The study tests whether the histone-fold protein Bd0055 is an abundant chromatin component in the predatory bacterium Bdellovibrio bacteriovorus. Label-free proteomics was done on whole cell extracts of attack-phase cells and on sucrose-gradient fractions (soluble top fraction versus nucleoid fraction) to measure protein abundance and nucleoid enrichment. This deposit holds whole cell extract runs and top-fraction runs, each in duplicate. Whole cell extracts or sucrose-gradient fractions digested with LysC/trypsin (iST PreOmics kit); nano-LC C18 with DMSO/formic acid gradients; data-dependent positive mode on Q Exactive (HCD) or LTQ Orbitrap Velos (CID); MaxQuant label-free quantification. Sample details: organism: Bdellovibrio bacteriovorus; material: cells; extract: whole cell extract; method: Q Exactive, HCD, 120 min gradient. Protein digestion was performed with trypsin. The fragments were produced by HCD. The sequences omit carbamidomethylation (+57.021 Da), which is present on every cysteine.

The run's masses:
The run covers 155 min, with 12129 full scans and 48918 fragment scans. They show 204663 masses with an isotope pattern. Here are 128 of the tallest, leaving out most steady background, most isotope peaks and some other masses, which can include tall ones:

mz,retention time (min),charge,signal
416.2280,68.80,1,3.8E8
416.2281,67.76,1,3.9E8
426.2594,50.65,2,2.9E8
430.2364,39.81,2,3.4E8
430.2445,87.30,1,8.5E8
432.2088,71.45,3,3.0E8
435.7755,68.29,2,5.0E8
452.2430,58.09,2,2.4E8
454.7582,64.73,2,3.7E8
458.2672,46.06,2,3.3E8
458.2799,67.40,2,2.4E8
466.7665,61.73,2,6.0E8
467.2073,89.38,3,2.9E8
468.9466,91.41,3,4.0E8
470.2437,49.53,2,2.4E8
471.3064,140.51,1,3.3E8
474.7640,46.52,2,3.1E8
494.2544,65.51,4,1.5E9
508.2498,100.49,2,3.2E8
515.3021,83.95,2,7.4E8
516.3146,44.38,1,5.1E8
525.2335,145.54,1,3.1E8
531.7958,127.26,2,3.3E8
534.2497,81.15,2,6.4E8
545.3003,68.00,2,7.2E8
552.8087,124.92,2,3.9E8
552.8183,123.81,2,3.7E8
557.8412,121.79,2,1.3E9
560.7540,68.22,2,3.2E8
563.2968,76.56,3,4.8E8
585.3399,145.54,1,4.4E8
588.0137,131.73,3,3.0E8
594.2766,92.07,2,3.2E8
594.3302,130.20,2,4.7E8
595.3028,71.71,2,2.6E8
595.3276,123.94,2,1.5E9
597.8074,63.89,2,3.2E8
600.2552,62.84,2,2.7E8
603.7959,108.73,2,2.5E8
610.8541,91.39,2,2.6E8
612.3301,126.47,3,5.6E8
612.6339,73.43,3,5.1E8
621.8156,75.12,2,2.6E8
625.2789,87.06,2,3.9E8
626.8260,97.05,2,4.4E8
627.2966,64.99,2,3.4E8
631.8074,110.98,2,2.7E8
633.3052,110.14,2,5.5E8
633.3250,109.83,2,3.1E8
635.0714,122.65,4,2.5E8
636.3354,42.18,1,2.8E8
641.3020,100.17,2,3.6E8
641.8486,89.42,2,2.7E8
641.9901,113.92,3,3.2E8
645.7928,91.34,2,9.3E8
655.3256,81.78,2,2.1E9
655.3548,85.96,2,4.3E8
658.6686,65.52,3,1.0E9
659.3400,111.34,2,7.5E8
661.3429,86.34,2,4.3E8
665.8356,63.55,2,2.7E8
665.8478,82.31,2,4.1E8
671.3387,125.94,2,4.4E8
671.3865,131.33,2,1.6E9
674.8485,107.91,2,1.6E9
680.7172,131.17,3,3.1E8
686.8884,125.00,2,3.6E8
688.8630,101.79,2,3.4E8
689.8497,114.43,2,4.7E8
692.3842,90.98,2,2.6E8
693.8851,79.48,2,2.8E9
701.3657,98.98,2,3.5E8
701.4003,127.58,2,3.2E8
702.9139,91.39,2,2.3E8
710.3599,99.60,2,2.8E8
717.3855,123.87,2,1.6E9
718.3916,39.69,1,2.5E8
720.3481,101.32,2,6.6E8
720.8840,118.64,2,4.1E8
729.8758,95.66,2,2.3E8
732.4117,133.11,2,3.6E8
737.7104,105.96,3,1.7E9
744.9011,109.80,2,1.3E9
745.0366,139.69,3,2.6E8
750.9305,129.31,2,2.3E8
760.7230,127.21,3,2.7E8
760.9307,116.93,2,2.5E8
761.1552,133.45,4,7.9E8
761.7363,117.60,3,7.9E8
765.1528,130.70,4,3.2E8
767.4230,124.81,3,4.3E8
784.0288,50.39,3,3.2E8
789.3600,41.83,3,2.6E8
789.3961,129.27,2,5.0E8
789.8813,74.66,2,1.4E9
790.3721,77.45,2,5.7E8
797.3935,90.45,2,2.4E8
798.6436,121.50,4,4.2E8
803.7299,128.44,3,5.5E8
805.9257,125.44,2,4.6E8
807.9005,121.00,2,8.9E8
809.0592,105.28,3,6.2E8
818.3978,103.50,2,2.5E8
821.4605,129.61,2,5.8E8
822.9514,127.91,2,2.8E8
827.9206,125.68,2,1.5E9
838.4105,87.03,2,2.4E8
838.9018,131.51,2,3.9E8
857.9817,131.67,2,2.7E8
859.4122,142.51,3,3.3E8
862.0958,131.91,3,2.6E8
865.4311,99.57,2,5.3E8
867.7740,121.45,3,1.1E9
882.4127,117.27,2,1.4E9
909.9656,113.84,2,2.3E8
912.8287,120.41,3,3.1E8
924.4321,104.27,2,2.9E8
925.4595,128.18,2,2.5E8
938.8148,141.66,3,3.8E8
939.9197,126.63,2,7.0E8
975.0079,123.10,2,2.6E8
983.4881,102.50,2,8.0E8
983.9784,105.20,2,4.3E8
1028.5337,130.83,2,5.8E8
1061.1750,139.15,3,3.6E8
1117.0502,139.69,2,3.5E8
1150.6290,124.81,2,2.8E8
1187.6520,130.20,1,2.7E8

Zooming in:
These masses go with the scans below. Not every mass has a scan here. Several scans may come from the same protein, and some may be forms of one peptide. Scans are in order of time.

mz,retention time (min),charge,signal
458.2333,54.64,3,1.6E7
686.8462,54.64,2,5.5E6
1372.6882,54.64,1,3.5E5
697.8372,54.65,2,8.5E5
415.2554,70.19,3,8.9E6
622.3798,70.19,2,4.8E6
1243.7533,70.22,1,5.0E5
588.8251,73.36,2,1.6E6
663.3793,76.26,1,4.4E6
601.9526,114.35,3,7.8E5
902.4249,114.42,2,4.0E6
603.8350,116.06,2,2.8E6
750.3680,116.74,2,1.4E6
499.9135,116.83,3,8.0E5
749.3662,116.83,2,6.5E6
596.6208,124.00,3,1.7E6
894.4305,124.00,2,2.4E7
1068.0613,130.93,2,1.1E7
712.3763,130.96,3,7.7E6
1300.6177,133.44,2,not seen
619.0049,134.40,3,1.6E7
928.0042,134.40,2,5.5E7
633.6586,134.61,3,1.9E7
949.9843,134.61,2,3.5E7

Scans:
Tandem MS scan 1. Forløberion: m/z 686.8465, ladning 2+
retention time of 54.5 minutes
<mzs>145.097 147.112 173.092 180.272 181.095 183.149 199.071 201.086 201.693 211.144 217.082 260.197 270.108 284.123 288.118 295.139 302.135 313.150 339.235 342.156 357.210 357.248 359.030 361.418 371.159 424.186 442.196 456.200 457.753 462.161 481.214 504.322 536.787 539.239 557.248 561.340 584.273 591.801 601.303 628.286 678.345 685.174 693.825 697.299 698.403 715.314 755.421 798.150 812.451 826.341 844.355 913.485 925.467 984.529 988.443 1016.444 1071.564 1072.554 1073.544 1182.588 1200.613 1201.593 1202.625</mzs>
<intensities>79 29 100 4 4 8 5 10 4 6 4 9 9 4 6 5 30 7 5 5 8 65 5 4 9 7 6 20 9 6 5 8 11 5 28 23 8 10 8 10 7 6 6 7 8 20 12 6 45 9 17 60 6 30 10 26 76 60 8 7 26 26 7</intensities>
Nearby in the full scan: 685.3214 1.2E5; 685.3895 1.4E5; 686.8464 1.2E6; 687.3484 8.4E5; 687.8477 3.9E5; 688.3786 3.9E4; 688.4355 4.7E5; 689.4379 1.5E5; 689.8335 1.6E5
Fragment annotation:
145.097,a2
147.112,y1
173.092,b2
183.149,int PL-CO
199.071,int ES-H2O
201.086,int AE
211.144,int PL
217.082,int ES
260.197,y2
270.108,int AES-H2O
284.123,b3-H2O
288.118,int AES
302.135,b3
342.156,int HGF
357.248,y3
371.159,b4-H2O
442.196,b5-H2O
504.322,y4
557.248,b12 2+
561.340,y5
591.801,y12-H2O 2+
678.345,prec-NH3 2+
698.403,y6
755.421,y7
812.451,y8
913.485,y9
984.529,y10
988.443,a11
1016.444,b11
1071.564,y11
1182.588,y12-H2O
1200.613,y12
Sequences that fit:
1) TAESATGGHGFPLK [confident, 99%]
From: Transketolase-like pyrimidine-binding domain-containing protein (Bd3475, Q6MHR5)

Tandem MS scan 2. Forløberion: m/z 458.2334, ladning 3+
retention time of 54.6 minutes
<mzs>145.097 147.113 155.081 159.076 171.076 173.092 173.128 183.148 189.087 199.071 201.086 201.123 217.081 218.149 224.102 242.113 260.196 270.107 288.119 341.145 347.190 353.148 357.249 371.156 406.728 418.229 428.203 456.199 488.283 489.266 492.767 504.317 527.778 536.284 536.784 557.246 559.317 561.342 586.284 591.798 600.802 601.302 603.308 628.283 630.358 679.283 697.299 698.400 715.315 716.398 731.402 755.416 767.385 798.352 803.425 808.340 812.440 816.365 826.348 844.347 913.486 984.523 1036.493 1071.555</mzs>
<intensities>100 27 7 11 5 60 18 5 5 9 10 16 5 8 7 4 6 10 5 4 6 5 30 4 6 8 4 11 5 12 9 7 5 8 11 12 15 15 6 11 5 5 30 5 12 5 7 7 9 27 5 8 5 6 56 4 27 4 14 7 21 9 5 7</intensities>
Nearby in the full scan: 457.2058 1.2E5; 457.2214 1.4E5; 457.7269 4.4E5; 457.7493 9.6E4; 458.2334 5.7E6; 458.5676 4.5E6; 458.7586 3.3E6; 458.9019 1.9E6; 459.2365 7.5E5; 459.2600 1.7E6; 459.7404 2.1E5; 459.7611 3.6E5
The same neutral mass as scan 1, in a different charge state and at about the same time. Recurring here: that scan's y4, y5, y6, y7, y8, y9, y10 and y11.
Fragment annotation:
145.097,a2
147.113,y1
155.081,b2-H2O
159.076,int SA
173.092,b2
189.087,int ES-CO
199.071,int ES-H2O
201.086,int AE
217.081,int ES
260.196,y2
270.107,int AES-H2O
288.119,int AES
357.249,y3
371.156,b4-H2O
406.728,y8 2+
492.767,y10 2+
504.317,y4
536.284,y11 2+
536.784,y11 2+ isotope
557.246,b12 2+
561.342,y5
591.798,y12-H2O 2+
600.802,y12 2+
601.302,y12 2+ isotope
698.400,y6
755.416,y7
812.440,y8
913.486,y9
984.523,y10
1071.555,y11
Sequences that fit:
1) TAESATGGHGFPLK [confident, 99%]
From: Transketolase-like pyrimidine-binding domain-containing protein (Bd3475, Q6MHR5)

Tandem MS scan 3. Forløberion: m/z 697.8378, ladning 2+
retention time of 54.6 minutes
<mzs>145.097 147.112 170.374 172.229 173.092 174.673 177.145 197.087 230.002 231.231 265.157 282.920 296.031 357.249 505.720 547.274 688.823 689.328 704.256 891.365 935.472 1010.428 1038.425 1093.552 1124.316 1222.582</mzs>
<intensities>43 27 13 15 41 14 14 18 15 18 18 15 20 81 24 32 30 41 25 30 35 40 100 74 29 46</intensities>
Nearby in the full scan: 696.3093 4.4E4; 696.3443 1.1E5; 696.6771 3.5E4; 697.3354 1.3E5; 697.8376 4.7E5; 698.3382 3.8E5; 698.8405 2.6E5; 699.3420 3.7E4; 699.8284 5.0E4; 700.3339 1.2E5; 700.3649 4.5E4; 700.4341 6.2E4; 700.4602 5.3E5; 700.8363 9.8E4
Fragment annotation: no ion series assigned
Sequences that fit: no peptide assigned

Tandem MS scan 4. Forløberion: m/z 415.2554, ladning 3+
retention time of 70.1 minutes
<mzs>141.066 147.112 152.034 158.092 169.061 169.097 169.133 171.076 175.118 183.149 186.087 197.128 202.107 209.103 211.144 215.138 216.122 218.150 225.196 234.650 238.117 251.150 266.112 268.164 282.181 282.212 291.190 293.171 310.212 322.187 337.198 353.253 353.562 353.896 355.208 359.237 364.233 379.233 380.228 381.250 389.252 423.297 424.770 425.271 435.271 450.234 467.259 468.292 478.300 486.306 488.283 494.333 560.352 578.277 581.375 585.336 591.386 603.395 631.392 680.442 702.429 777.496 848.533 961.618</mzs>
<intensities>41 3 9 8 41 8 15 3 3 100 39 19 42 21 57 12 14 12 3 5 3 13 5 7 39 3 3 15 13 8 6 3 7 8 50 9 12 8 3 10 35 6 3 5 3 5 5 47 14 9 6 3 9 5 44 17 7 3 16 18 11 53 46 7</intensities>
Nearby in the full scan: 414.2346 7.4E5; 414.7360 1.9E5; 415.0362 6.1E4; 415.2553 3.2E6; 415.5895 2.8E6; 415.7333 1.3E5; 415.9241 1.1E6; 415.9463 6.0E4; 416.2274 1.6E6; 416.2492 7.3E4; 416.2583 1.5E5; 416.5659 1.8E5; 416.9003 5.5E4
Fragment annotation:
147.112,y1
158.092,a2
169.061,b2-NH3
169.097,int AP
169.133,int PV-CO
183.149,int PI-CO
186.087,b2
197.128,int PV
209.103,int HA
211.144,int PI
218.150,y2
234.650,y4 2+
251.150,int IH
266.112,b3-NH3
268.164,int APV
282.181,int PIA
291.190,y5 2+
310.212,int PVI
322.187,int IHA
337.198,y3-H2O
353.562,y10 3+
353.896,y10 3+ isotope
355.208,y3
364.233,int IIH
379.233,int PIAP
381.250,int IAPV
389.252,y7 2+
423.297,int PVII
424.770,y8 2+
435.271,int IIHA
450.234,b5-NH3
467.259,b5
468.292,y4
478.300,int PIAPV
560.352,int PVIIH
581.375,y5
591.386,int PIAPVI
631.392,int PVIIHA
680.442,y6
777.496,y7
848.533,y8
961.618,y9
Sequences that fit:
1) ANPIAPVIIHAK [confident, 99%]
From: Transketolase-like pyrimidine-binding domain-containing protein (Bd3475, Q6MHR5)

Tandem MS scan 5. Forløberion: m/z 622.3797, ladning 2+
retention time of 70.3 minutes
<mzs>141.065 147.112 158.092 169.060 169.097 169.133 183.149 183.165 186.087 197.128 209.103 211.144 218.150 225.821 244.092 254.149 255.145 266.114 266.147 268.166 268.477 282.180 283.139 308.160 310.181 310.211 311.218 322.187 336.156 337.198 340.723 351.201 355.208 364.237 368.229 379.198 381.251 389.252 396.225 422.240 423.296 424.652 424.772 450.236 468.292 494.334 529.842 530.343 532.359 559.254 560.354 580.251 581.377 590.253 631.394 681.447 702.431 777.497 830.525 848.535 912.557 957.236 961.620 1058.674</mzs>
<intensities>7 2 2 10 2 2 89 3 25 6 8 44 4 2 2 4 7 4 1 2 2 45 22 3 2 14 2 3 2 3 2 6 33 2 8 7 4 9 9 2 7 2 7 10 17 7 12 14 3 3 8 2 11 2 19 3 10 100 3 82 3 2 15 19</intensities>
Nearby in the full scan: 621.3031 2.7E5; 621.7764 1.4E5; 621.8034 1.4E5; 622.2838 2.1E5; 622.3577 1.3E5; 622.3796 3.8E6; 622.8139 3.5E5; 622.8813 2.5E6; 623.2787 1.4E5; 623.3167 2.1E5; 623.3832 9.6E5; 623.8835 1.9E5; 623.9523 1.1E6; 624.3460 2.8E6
The same neutral mass as scan 4, at another charge and at about the same time. Shared peaks include scan 4's y3, y4, y5, y7, y7 2+, y8, y8 2+ and y9.
Fragment annotation:
147.112,y1
158.092,a2
169.060,b2-NH3
169.097,int AP
169.133,int PV-CO
183.149,int PI-CO
186.087,b2
197.128,int PV
209.103,int HA
211.144,int PI
218.150,y2
255.145,a3
266.114,b3-NH3
268.166,int APV
282.180,int PIA
283.139,b3
310.211,int PVI
322.187,int IHA
337.198,y3-H2O
340.723,y6 2+
355.208,y3
368.229,a4
379.198,b4-NH3
381.251,int IAPV
389.252,y7 2+
396.225,b4
423.296,int PVII
424.772,y8 2+
450.236,b5-NH3
468.292,y4
529.842,y10 2+
530.343,y10 2+ isotope
560.354,int PVIIH
581.377,y5
631.394,int PVIIHA
777.497,y7
848.535,y8
961.620,y9
1058.674,y10
Sequences that fit:
1) ANPIAPVIIHAK [confident, 99%]
From: Transketolase-like pyrimidine-binding domain-containing protein (Bd3475, Q6MHR5)

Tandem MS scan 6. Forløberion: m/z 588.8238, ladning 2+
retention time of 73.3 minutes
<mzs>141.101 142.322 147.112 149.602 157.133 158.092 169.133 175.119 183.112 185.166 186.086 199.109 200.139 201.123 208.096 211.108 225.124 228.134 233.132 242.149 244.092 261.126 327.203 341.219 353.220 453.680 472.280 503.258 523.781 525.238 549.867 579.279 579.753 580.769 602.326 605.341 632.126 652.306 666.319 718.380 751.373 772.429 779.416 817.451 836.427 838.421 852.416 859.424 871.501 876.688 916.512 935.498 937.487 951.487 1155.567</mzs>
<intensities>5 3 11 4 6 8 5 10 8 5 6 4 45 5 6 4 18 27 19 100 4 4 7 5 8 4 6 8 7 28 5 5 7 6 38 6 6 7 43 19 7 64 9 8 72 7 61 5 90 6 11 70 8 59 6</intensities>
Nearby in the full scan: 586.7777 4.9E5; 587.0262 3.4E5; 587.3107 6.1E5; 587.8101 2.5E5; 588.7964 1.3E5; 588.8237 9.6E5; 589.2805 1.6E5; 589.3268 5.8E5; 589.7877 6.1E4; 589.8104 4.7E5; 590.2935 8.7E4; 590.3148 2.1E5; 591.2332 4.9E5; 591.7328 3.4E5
Fragment annotation:
158.092,y1-NH3
175.119,y1
225.124,b2-NH3
242.149,b2
341.219,b3
602.326,y6-CH4SO
666.319,y6
772.429,y8-CH4SO
779.416,y7
836.427,y8
871.501,y9-CH4SO
935.498,y9
Sequences that fit:
1) IQVGISSAM(ox)VR [confident, 99%]
From: Transketolase-like pyrimidine-binding domain-containing protein (Bd3475, Q6MHR5)

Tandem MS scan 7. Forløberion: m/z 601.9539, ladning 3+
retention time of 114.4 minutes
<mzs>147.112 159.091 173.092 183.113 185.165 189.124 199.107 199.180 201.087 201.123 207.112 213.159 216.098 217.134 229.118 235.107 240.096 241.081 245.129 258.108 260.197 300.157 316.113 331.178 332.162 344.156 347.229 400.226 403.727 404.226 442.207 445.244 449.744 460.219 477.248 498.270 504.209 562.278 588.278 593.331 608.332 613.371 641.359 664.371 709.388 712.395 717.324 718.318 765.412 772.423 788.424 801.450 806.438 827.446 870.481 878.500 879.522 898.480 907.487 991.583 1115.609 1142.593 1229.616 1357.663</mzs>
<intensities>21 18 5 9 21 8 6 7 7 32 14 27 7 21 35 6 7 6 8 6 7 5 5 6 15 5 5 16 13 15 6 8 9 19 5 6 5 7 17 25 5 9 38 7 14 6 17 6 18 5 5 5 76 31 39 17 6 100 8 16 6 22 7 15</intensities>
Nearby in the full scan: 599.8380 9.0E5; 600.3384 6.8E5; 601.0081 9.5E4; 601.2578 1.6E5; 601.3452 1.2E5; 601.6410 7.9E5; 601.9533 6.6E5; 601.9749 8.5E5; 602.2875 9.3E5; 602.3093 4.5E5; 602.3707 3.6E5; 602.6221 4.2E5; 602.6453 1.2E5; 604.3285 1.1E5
Fragment annotation:
147.112,y1
201.123,a2
229.118,b2
260.197,y2
300.157,b3
316.113,int DAE
347.229,y3
403.727,y7 2+
445.244,y8-H2O 2+
460.219,int PTFN
562.278,y10-H2O 2+
608.332,y5
709.388,y6
788.424,y7-H2O
806.438,y7
907.487,y8
Sequences that fit:
1) IDAESFSM(ox)TPTFNSLK [confident, 99%]
From: Transketolase-like pyrimidine-binding domain-containing protein (Bd3475, Q6MHR5)
Further peaks fit a co-eluting peptide: VLILTAPTFTK, 2+, precursor 602.37. Ions: b2 213.159, y5 593.331, y7 765.412, y8 878.500, y9 991.583

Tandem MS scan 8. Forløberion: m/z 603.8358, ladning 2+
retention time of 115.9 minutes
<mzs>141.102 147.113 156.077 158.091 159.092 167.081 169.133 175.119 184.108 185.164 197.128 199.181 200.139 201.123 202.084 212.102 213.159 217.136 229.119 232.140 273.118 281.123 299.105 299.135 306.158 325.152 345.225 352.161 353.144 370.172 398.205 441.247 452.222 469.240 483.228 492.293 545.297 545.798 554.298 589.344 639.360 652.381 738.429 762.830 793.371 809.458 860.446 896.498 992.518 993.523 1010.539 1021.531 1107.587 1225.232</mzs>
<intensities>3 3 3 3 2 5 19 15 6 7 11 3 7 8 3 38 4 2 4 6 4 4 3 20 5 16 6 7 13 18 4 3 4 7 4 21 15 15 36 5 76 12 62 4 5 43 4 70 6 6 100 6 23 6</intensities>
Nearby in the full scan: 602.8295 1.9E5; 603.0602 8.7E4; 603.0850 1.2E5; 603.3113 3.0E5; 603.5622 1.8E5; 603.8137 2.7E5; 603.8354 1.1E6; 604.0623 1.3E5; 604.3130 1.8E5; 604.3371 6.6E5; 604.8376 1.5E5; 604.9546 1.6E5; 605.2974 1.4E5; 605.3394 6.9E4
Fragment annotation:
158.091,y1-NH3
169.133,a2
175.119,y1
184.108,int PN-CO
197.128,b2
202.084,int NS
212.102,int PN
232.140,y2
273.118,int NSA
281.123,int PNS-H2O
299.135,int PNS
345.225,y3
370.172,int PNSA
398.205,b4
441.247,a5
469.240,b5
492.293,y4
545.297,y10-H2O 2+
545.798,y10-H2O 2+ isotope
554.298,y10 2+
639.360,y5
738.429,y6
809.458,y7
896.498,y8
993.523,y9-NH3
1010.539,y9
1107.587,y10
Sequences that fit:
1) VPNSAVFFLGR [confident, 99%]
From: Transketolase-like pyrimidine-binding domain-containing protein (Bd3475, Q6MHR5)

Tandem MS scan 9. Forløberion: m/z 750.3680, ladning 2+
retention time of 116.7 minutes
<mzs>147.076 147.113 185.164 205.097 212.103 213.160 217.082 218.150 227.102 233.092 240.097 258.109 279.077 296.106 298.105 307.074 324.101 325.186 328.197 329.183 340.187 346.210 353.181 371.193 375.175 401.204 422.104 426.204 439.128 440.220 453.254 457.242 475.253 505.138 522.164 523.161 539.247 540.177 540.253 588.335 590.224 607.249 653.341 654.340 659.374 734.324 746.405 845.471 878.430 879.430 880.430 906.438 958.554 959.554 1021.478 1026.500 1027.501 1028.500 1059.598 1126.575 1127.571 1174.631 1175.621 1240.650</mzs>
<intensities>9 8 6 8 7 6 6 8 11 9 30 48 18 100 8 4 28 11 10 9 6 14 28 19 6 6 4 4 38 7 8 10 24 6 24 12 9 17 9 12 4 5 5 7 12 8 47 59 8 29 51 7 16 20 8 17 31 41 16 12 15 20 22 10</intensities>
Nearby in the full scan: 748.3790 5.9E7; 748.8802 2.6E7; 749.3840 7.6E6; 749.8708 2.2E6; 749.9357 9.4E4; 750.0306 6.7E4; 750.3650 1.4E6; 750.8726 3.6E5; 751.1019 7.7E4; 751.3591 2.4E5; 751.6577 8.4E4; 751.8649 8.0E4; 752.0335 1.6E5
Fragment annotation:
147.113,y1
185.164,int IV-CO
213.160,int IV
217.082,int DT
218.150,y2
240.097,int EQ-H2O
258.109,int EQ
296.106,a2
324.101,b2
328.197,y3-H2O
329.183,y3-NH3
346.210,y3
353.181,int IEQ-H2O
371.193,int IEQ
401.204,int SAIE
439.128,b3
457.242,y4-H2O
475.253,y4
522.164,b4-H2O
540.177,b4
588.335,y5
659.374,y6
734.324,b6-H2O
746.405,y7
845.471,y8
958.554,y9
959.554,y9 isotope
1059.598,y10
1174.631,y11
Sequences that fit:
1) CYDTIVSAIEQAK as its M+2 isotope [confident, 99%]
From: Transketolase-like pyrimidine-binding domain-containing protein (Bd3475, Q6MHR5)

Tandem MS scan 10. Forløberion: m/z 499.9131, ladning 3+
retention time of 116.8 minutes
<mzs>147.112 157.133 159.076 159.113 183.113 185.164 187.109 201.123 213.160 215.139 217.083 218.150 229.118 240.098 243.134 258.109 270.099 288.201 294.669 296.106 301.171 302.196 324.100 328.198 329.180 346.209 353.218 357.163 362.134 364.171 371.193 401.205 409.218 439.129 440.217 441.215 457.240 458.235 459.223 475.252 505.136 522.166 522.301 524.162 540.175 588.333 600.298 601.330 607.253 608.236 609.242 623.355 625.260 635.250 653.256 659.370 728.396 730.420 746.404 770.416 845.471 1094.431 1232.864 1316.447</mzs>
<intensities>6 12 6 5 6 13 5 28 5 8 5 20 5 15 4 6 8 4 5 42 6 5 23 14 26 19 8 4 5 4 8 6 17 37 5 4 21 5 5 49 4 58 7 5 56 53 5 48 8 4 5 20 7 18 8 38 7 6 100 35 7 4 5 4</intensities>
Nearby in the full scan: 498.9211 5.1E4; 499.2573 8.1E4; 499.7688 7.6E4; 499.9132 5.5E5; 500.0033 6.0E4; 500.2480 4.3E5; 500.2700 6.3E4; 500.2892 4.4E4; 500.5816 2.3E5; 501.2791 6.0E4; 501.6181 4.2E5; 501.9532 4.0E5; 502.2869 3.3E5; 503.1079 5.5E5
Fragment annotation:
147.112,y1
159.076,int SA
159.113,int VS-CO
185.164,int IV-CO
187.109,int VS
201.123,y2-NH3
213.160,int IV
215.139,int TI
217.083,int DT
218.150,y2
240.098,int EQ-H2O
243.134,int IE
258.109,int EQ
294.669,y5 2+
296.106,a2
324.100,b2
328.198,y3-H2O
329.180,y3-NH3
346.209,y3
371.193,int IEQ
401.205,int SAIE
439.129,b3
457.240,y4-H2O
475.252,y4
522.166,b4-H2O
540.175,b4
588.333,y5
625.260,a5
635.250,b5-H2O
653.256,b5
659.370,y6
728.396,y7-H2O
746.404,y7
845.471,y8
Sequences that fit:
1) CYDTIVSAIEQAK [confident, 99%]
From: Transketolase-like pyrimidine-binding domain-containing protein (Bd3475, Q6MHR5)

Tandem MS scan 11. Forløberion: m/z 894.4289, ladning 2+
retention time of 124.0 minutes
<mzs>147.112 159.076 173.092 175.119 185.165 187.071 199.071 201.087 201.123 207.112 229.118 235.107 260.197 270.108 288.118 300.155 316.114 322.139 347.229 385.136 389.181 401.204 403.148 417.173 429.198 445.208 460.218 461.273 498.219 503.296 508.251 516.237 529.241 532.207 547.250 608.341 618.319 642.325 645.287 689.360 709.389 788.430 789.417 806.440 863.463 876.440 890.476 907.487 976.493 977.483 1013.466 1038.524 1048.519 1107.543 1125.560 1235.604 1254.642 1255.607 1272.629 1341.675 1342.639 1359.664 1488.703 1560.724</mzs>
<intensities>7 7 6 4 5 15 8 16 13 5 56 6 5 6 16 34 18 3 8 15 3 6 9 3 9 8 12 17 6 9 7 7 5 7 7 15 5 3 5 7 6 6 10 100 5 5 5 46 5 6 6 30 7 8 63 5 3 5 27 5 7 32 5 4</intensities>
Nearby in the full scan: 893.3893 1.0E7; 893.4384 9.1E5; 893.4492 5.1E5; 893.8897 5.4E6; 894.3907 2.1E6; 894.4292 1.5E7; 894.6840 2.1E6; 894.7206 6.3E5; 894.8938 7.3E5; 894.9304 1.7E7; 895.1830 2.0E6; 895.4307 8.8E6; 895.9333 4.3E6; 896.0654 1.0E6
Relative to scan 7, this peptide measures about 16.00 Da lighter. The peaks in common include scan 7's b3, y1, y2, y3, y5, y6, y7 and y8.
Fragment annotation:
147.112,y1
159.076,int DA-CO
173.092,int AE-CO
187.071,int DA
201.087,int AE
201.123,a2
207.112,int SF-CO
229.118,b2
235.107,int SF
260.197,y2
270.108,int AES-H2O
288.118,int AES
300.155,b3
316.114,int DAE
322.139,int SFS
347.229,y3
401.204,a4
403.148,int DAES
429.198,b4
460.218,int PTFN
461.273,y4
498.219,b5-H2O
547.250,int PTFNS
608.341,y5
645.287,b6-H2O
709.389,y6
788.430,y7-H2O
789.417,y7-NH3
806.440,y7
907.487,y8
1038.524,y9
1107.543,y10-H2O
1125.560,y10
1255.607,y11-NH3
1272.629,y11
1342.639,y12-NH3
1359.664,y12
1488.703,y13
Sequences that fit:
1) IDAESFSMTPTFNSLK [confident, 99%]
From: Transketolase-like pyrimidine-binding domain-containing protein (Bd3475, Q6MHR5)

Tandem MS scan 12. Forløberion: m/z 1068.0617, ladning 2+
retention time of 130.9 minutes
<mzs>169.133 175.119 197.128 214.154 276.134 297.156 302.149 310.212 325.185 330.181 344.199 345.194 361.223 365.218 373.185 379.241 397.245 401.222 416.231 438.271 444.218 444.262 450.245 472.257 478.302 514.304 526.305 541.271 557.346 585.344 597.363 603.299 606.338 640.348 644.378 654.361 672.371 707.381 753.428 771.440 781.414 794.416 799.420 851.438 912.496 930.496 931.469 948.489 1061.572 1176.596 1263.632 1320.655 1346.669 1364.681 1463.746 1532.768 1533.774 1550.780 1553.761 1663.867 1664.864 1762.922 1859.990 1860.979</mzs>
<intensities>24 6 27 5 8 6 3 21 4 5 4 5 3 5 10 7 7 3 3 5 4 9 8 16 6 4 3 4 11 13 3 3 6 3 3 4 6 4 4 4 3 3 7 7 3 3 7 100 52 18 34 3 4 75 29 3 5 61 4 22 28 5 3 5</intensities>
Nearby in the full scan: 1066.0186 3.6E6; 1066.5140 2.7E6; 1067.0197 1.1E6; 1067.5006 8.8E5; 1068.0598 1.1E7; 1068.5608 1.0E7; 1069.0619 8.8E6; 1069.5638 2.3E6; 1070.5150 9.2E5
Fragment annotation:
169.133,int PV-CO
175.119,y1
197.128,int PV
276.134,b3
302.149,int GFP
310.212,int PVL
344.199,int FPV
345.194,a4
373.185,b4
397.245,int PVLS
444.262,a5
450.245,y4
472.257,b5
557.346,a6
585.344,b6
597.363,int PVLSVT
606.338,y6
644.378,a7
654.361,b7-H2O
672.371,b7
707.381,y7
753.428,b8-H2O
771.440,b8
794.416,y8
851.438,y9
930.496,y19 2+
931.469,y10-NH3
948.489,y10
1061.572,y11
1176.596,y12
1263.632,y13
1346.669,y14-H2O
1364.681,y14
1463.746,y15
1532.768,y16-H2O
1533.774,y16-H2O isotope
1550.780,y16
1663.867,y17
1664.864,y17 isotope
1762.922,y18
1859.990,y19
1860.979,y19 isotope
Sequences that fit:
1) AGFPVLSVTSDLPGSTGVAGFR [confident, 99%]
From: Transketolase-like pyrimidine-binding domain-containing protein (Bd3475, Q6MHR5)

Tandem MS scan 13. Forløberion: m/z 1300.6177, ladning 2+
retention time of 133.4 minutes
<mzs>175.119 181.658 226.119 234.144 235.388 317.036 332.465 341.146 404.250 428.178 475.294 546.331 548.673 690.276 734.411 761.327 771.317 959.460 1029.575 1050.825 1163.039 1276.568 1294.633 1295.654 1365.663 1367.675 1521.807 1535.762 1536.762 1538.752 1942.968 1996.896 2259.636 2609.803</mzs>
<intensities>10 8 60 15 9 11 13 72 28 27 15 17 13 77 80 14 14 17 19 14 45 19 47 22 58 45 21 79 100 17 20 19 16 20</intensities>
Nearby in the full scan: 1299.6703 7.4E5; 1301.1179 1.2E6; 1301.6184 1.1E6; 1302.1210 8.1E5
Fragment annotation:
234.144,y2
341.146,int PQD
404.250,y4
428.178,int PQDS
475.294,y5
546.331,y6
690.276,int PQDSFD
734.411,y8
1294.633,y13
1365.663,y14
1535.762,y16
1536.762,y16 isotope
Sequences that fit:
1) EFPQDSFDVGIAESNMVSTAAGLSK [probable, 90%]
From: Transketolase-like pyrimidine-binding domain-containing protein (Bd3475, Q6MHR5)

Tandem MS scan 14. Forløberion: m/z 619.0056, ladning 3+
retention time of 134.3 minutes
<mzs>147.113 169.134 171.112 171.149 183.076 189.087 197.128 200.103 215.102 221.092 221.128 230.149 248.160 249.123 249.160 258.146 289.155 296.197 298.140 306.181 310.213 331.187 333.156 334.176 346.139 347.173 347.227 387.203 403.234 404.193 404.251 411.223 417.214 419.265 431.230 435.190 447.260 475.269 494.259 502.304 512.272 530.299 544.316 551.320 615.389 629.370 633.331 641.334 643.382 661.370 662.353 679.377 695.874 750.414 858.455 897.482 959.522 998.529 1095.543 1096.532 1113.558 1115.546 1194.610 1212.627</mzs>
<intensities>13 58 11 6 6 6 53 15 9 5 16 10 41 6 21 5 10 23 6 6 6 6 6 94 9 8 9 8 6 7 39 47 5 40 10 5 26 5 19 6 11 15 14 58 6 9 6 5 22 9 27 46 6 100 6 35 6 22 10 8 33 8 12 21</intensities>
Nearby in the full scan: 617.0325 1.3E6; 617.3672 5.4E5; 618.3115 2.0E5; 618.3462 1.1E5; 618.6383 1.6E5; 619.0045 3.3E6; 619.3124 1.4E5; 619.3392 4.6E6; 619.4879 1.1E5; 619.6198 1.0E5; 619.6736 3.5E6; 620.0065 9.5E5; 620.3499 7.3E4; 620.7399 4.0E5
Fragment annotation:
147.113,y1
169.134,int PV-CO
171.112,b2
197.128,int PV
200.103,int AQ
215.102,int VD
221.092,int GY
221.128,int TF-CO
230.149,y2-H2O
248.160,y2
249.123,int TF
258.146,int GVT
296.197,int PVV
306.181,a3
310.213,int IPV
331.187,y6-H2O 2+
333.156,int QFG
334.176,b3
347.173,int FAQ
347.227,y3
404.193,int AQFG
404.251,y4
411.223,int PVVD
419.265,a4
431.230,int GYIP
435.190,int DTFA
447.260,b4
512.272,int PVVDT
544.316,b5
551.320,y5
615.389,a6
643.382,b6
661.370,y6-H2O
662.353,y6-NH3
679.377,y6
695.874,y13-H2O 2+
750.414,y7
897.482,y8
998.529,y9
1095.543,y10-H2O
1096.532,y10-NH3
1113.558,y10
1194.610,y11-H2O
1212.627,y11
Sequences that fit:
1) LGYIPVVDTFAQFGVTK [confident, 99%]
From: Transketolase-like pyrimidine-binding domain-containing protein (Bd3475, Q6MHR5)

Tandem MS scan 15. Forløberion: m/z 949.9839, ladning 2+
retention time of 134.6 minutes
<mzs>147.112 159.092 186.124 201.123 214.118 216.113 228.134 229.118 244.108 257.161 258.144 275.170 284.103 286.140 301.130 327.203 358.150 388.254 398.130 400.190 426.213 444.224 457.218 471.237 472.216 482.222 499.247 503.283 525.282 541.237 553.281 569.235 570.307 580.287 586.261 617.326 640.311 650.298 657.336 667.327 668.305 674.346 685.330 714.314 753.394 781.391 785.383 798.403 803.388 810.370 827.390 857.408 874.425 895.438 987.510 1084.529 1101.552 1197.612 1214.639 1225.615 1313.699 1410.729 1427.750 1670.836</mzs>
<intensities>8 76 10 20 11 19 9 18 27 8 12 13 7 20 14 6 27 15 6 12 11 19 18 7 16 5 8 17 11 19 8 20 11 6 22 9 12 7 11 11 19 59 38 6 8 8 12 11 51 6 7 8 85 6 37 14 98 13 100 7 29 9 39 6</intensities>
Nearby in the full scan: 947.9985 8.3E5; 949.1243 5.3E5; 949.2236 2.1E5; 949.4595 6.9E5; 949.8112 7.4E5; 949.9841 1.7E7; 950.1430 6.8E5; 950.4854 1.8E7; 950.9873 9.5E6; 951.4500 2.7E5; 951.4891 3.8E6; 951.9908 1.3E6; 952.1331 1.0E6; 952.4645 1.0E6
Fragment annotation:
147.112,y1
159.092,immonium W
186.124,int NV-CO
201.123,a2
214.118,int NV
216.113,int GW-CO
228.134,int IN
229.118,b2
244.108,int GW
257.161,y2-H2O
258.144,a3
275.170,y2
286.140,b3
301.130,int WN
327.203,int NVI
358.150,int GWN
388.254,y3
444.224,a4
457.218,int GWNV
471.237,int LGWN
472.216,b4
503.283,y4
569.235,b5-NH3
586.261,b5
617.326,y5
657.336,a6
668.305,b6-NH3
674.346,y6
685.330,b6
781.391,b7-NH3
785.383,y7-H2O
803.388,y7
857.408,y8-NH3
874.425,y8
895.438,b8-NH3
987.510,y9
1084.529,y10-NH3
1101.552,y10
1197.612,y11-NH3
1214.639,y11
1225.615,b11
1313.699,y12
1410.729,y13-NH3
1427.750,y13
1670.836,y15
Sequences that fit:
1) DLGWNVINLAEGNDLQK [confident, 99%]
From: Transketolase-like pyrimidine-binding domain-containing protein (Bd3475, Q6MHR5)

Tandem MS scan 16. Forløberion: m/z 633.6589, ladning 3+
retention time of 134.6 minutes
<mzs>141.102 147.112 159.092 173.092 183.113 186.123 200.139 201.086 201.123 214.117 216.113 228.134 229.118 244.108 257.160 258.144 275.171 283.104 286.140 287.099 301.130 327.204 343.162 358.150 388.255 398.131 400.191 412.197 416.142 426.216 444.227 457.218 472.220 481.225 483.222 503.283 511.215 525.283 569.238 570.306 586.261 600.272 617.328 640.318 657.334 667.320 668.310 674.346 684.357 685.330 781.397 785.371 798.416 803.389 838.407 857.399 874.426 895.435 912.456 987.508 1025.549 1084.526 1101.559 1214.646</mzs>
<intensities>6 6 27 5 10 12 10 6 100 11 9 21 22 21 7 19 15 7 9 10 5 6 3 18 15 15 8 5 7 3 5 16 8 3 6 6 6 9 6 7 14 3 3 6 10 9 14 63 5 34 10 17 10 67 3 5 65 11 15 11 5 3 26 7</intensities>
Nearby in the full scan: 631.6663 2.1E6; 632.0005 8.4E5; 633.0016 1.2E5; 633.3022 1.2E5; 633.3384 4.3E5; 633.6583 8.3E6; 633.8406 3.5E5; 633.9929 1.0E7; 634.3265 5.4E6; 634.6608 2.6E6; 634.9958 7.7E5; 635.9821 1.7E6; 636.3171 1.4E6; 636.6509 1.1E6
The same neutral mass as scan 15, at another charge and at about the same time. Recurring here: that scan's y4, y5, y6, y7, y8, y9, y10 and y11.
Fragment annotation:
147.112,y1
159.092,immonium W
173.092,int AE-CO
186.123,int NV-CO
200.139,int IN-CO
201.086,int AE
201.123,a2
214.117,int NV
216.113,int GW-CO
228.134,int IN
229.118,b2
244.108,int GW
257.160,y2-H2O
258.144,a3
275.171,y2
286.140,b3
287.099,int GND
301.130,int WN
327.204,int NVI
343.162,int NDL
358.150,int GWN
388.255,y3
416.142,int EGND
444.227,a4
457.218,int GWNV
472.220,b4
503.283,y4
569.238,b5-NH3
586.261,b5
617.328,y5
657.334,a6
667.320,b6-H2O
668.310,b6-NH3
674.346,y6
685.330,b6
781.397,b7-NH3
785.371,y7-H2O
798.416,b7
803.389,y7
857.399,y8-NH3
874.426,y8
895.435,b8-NH3
912.456,b8
987.508,y9
1025.549,b9
1084.526,y10-NH3
1101.559,y10
1214.646,y11
Sequences that fit:
1) DLGWNVINLAEGNDLQK [confident, 99%]
From: Transketolase-like pyrimidine-binding domain-containing protein (Bd3475, Q6MHR5)

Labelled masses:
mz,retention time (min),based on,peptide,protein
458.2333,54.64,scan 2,TAESATGGHGFPLK,Transketolase-like pyrimidine-binding domain-containing protein (Q6MHR5)
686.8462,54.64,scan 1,TAESATGGHGFPLK,Transketolase-like pyrimidine-binding domain-containing protein (Q6MHR5)
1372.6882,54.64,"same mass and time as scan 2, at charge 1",TAESATGGHGFPLK,Transketolase-like pyrimidine-binding domain-containing protein (Q6MHR5)
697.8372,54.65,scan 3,unlabelled,-
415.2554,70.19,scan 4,ANPIAPVIIHAK,Transketolase-like pyrimidine-binding domain-containing protein (Q6MHR5)
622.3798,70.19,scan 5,ANPIAPVIIHAK,Transketolase-like pyrimidine-binding domain-containing protein (Q6MHR5)
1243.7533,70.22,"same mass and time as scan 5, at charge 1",ANPIAPVIIHAK,Transketolase-like pyrimidine-binding domain-containing protein (Q6MHR5)
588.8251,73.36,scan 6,IQVGISSAM(ox)VR,Transketolase-like pyrimidine-binding domain-containing protein (Q6MHR5)
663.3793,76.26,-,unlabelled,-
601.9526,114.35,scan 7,IDAESFSM(ox)TPTFNSLK,Transketolase-like pyrimidine-binding domain-containing protein (Q6MHR5)
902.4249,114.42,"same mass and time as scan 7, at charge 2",IDAESFSM(ox)TPTFNSLK,Transketolase-like pyrimidine-binding domain-containing protein (Q6MHR5)
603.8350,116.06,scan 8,VPNSAVFFLGR,Transketolase-like pyrimidine-binding domain-containing protein (Q6MHR5)
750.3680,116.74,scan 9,CYDTIVSAIEQAK as its M+2 isotope,Transketolase-like pyrimidine-binding domain-containing protein (Q6MHR5)
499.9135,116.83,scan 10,CYDTIVSAIEQAK,Transketolase-like pyrimidine-binding domain-containing protein (Q6MHR5)
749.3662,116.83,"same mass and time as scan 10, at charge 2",CYDTIVSAIEQAK,Transketolase-like pyrimidine-binding domain-containing protein (Q6MHR5)
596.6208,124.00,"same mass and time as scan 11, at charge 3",IDAESFSMTPTFNSLK,Transketolase-like pyrimidine-binding domain-containing protein (Q6MHR5)
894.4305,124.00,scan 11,IDAESFSMTPTFNSLK,Transketolase-like pyrimidine-binding domain-containing protein (Q6MHR5)
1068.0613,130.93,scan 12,AGFPVLSVTSDLPGSTGVAGFR,Transketolase-like pyrimidine-binding domain-containing protein (Q6MHR5)
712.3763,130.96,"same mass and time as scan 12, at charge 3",AGFPVLSVTSDLPGSTGVAGFR,Transketolase-like pyrimidine-binding domain-containing protein (Q6MHR5)
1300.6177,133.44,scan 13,EFPQDSFDVGIAESNMVSTAAGLSK,Transketolase-like pyrimidine-binding domain-containing protein (Q6MHR5)
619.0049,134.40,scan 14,LGYIPVVDTFAQFGVTK,Transketolase-like pyrimidine-binding domain-containing protein (Q6MHR5)
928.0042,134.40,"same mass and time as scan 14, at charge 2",LGYIPVVDTFAQFGVTK,Transketolase-like pyrimidine-binding domain-containing protein (Q6MHR5)
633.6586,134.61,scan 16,DLGWNVINLAEGNDLQK,Transketolase-like pyrimidine-binding domain-containing protein (Q6MHR5)
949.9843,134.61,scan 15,DLGWNVINLAEGNDLQK,Transketolase-like pyrimidine-binding domain-containing protein (Q6MHR5)

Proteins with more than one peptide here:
- Scans 1, 2, 4, 5, 6, 7, 8, 9, 10, 11, 12, 13, 14, 15 and 16: 10 peptides of Transketolase-like pyrimidine-binding domain-containing protein (Bd3475, Q6MHR5). These scans cover residues 224-281, 291-304, 352-362, 366-387, 389-430 and 509-519 of its 677 residues.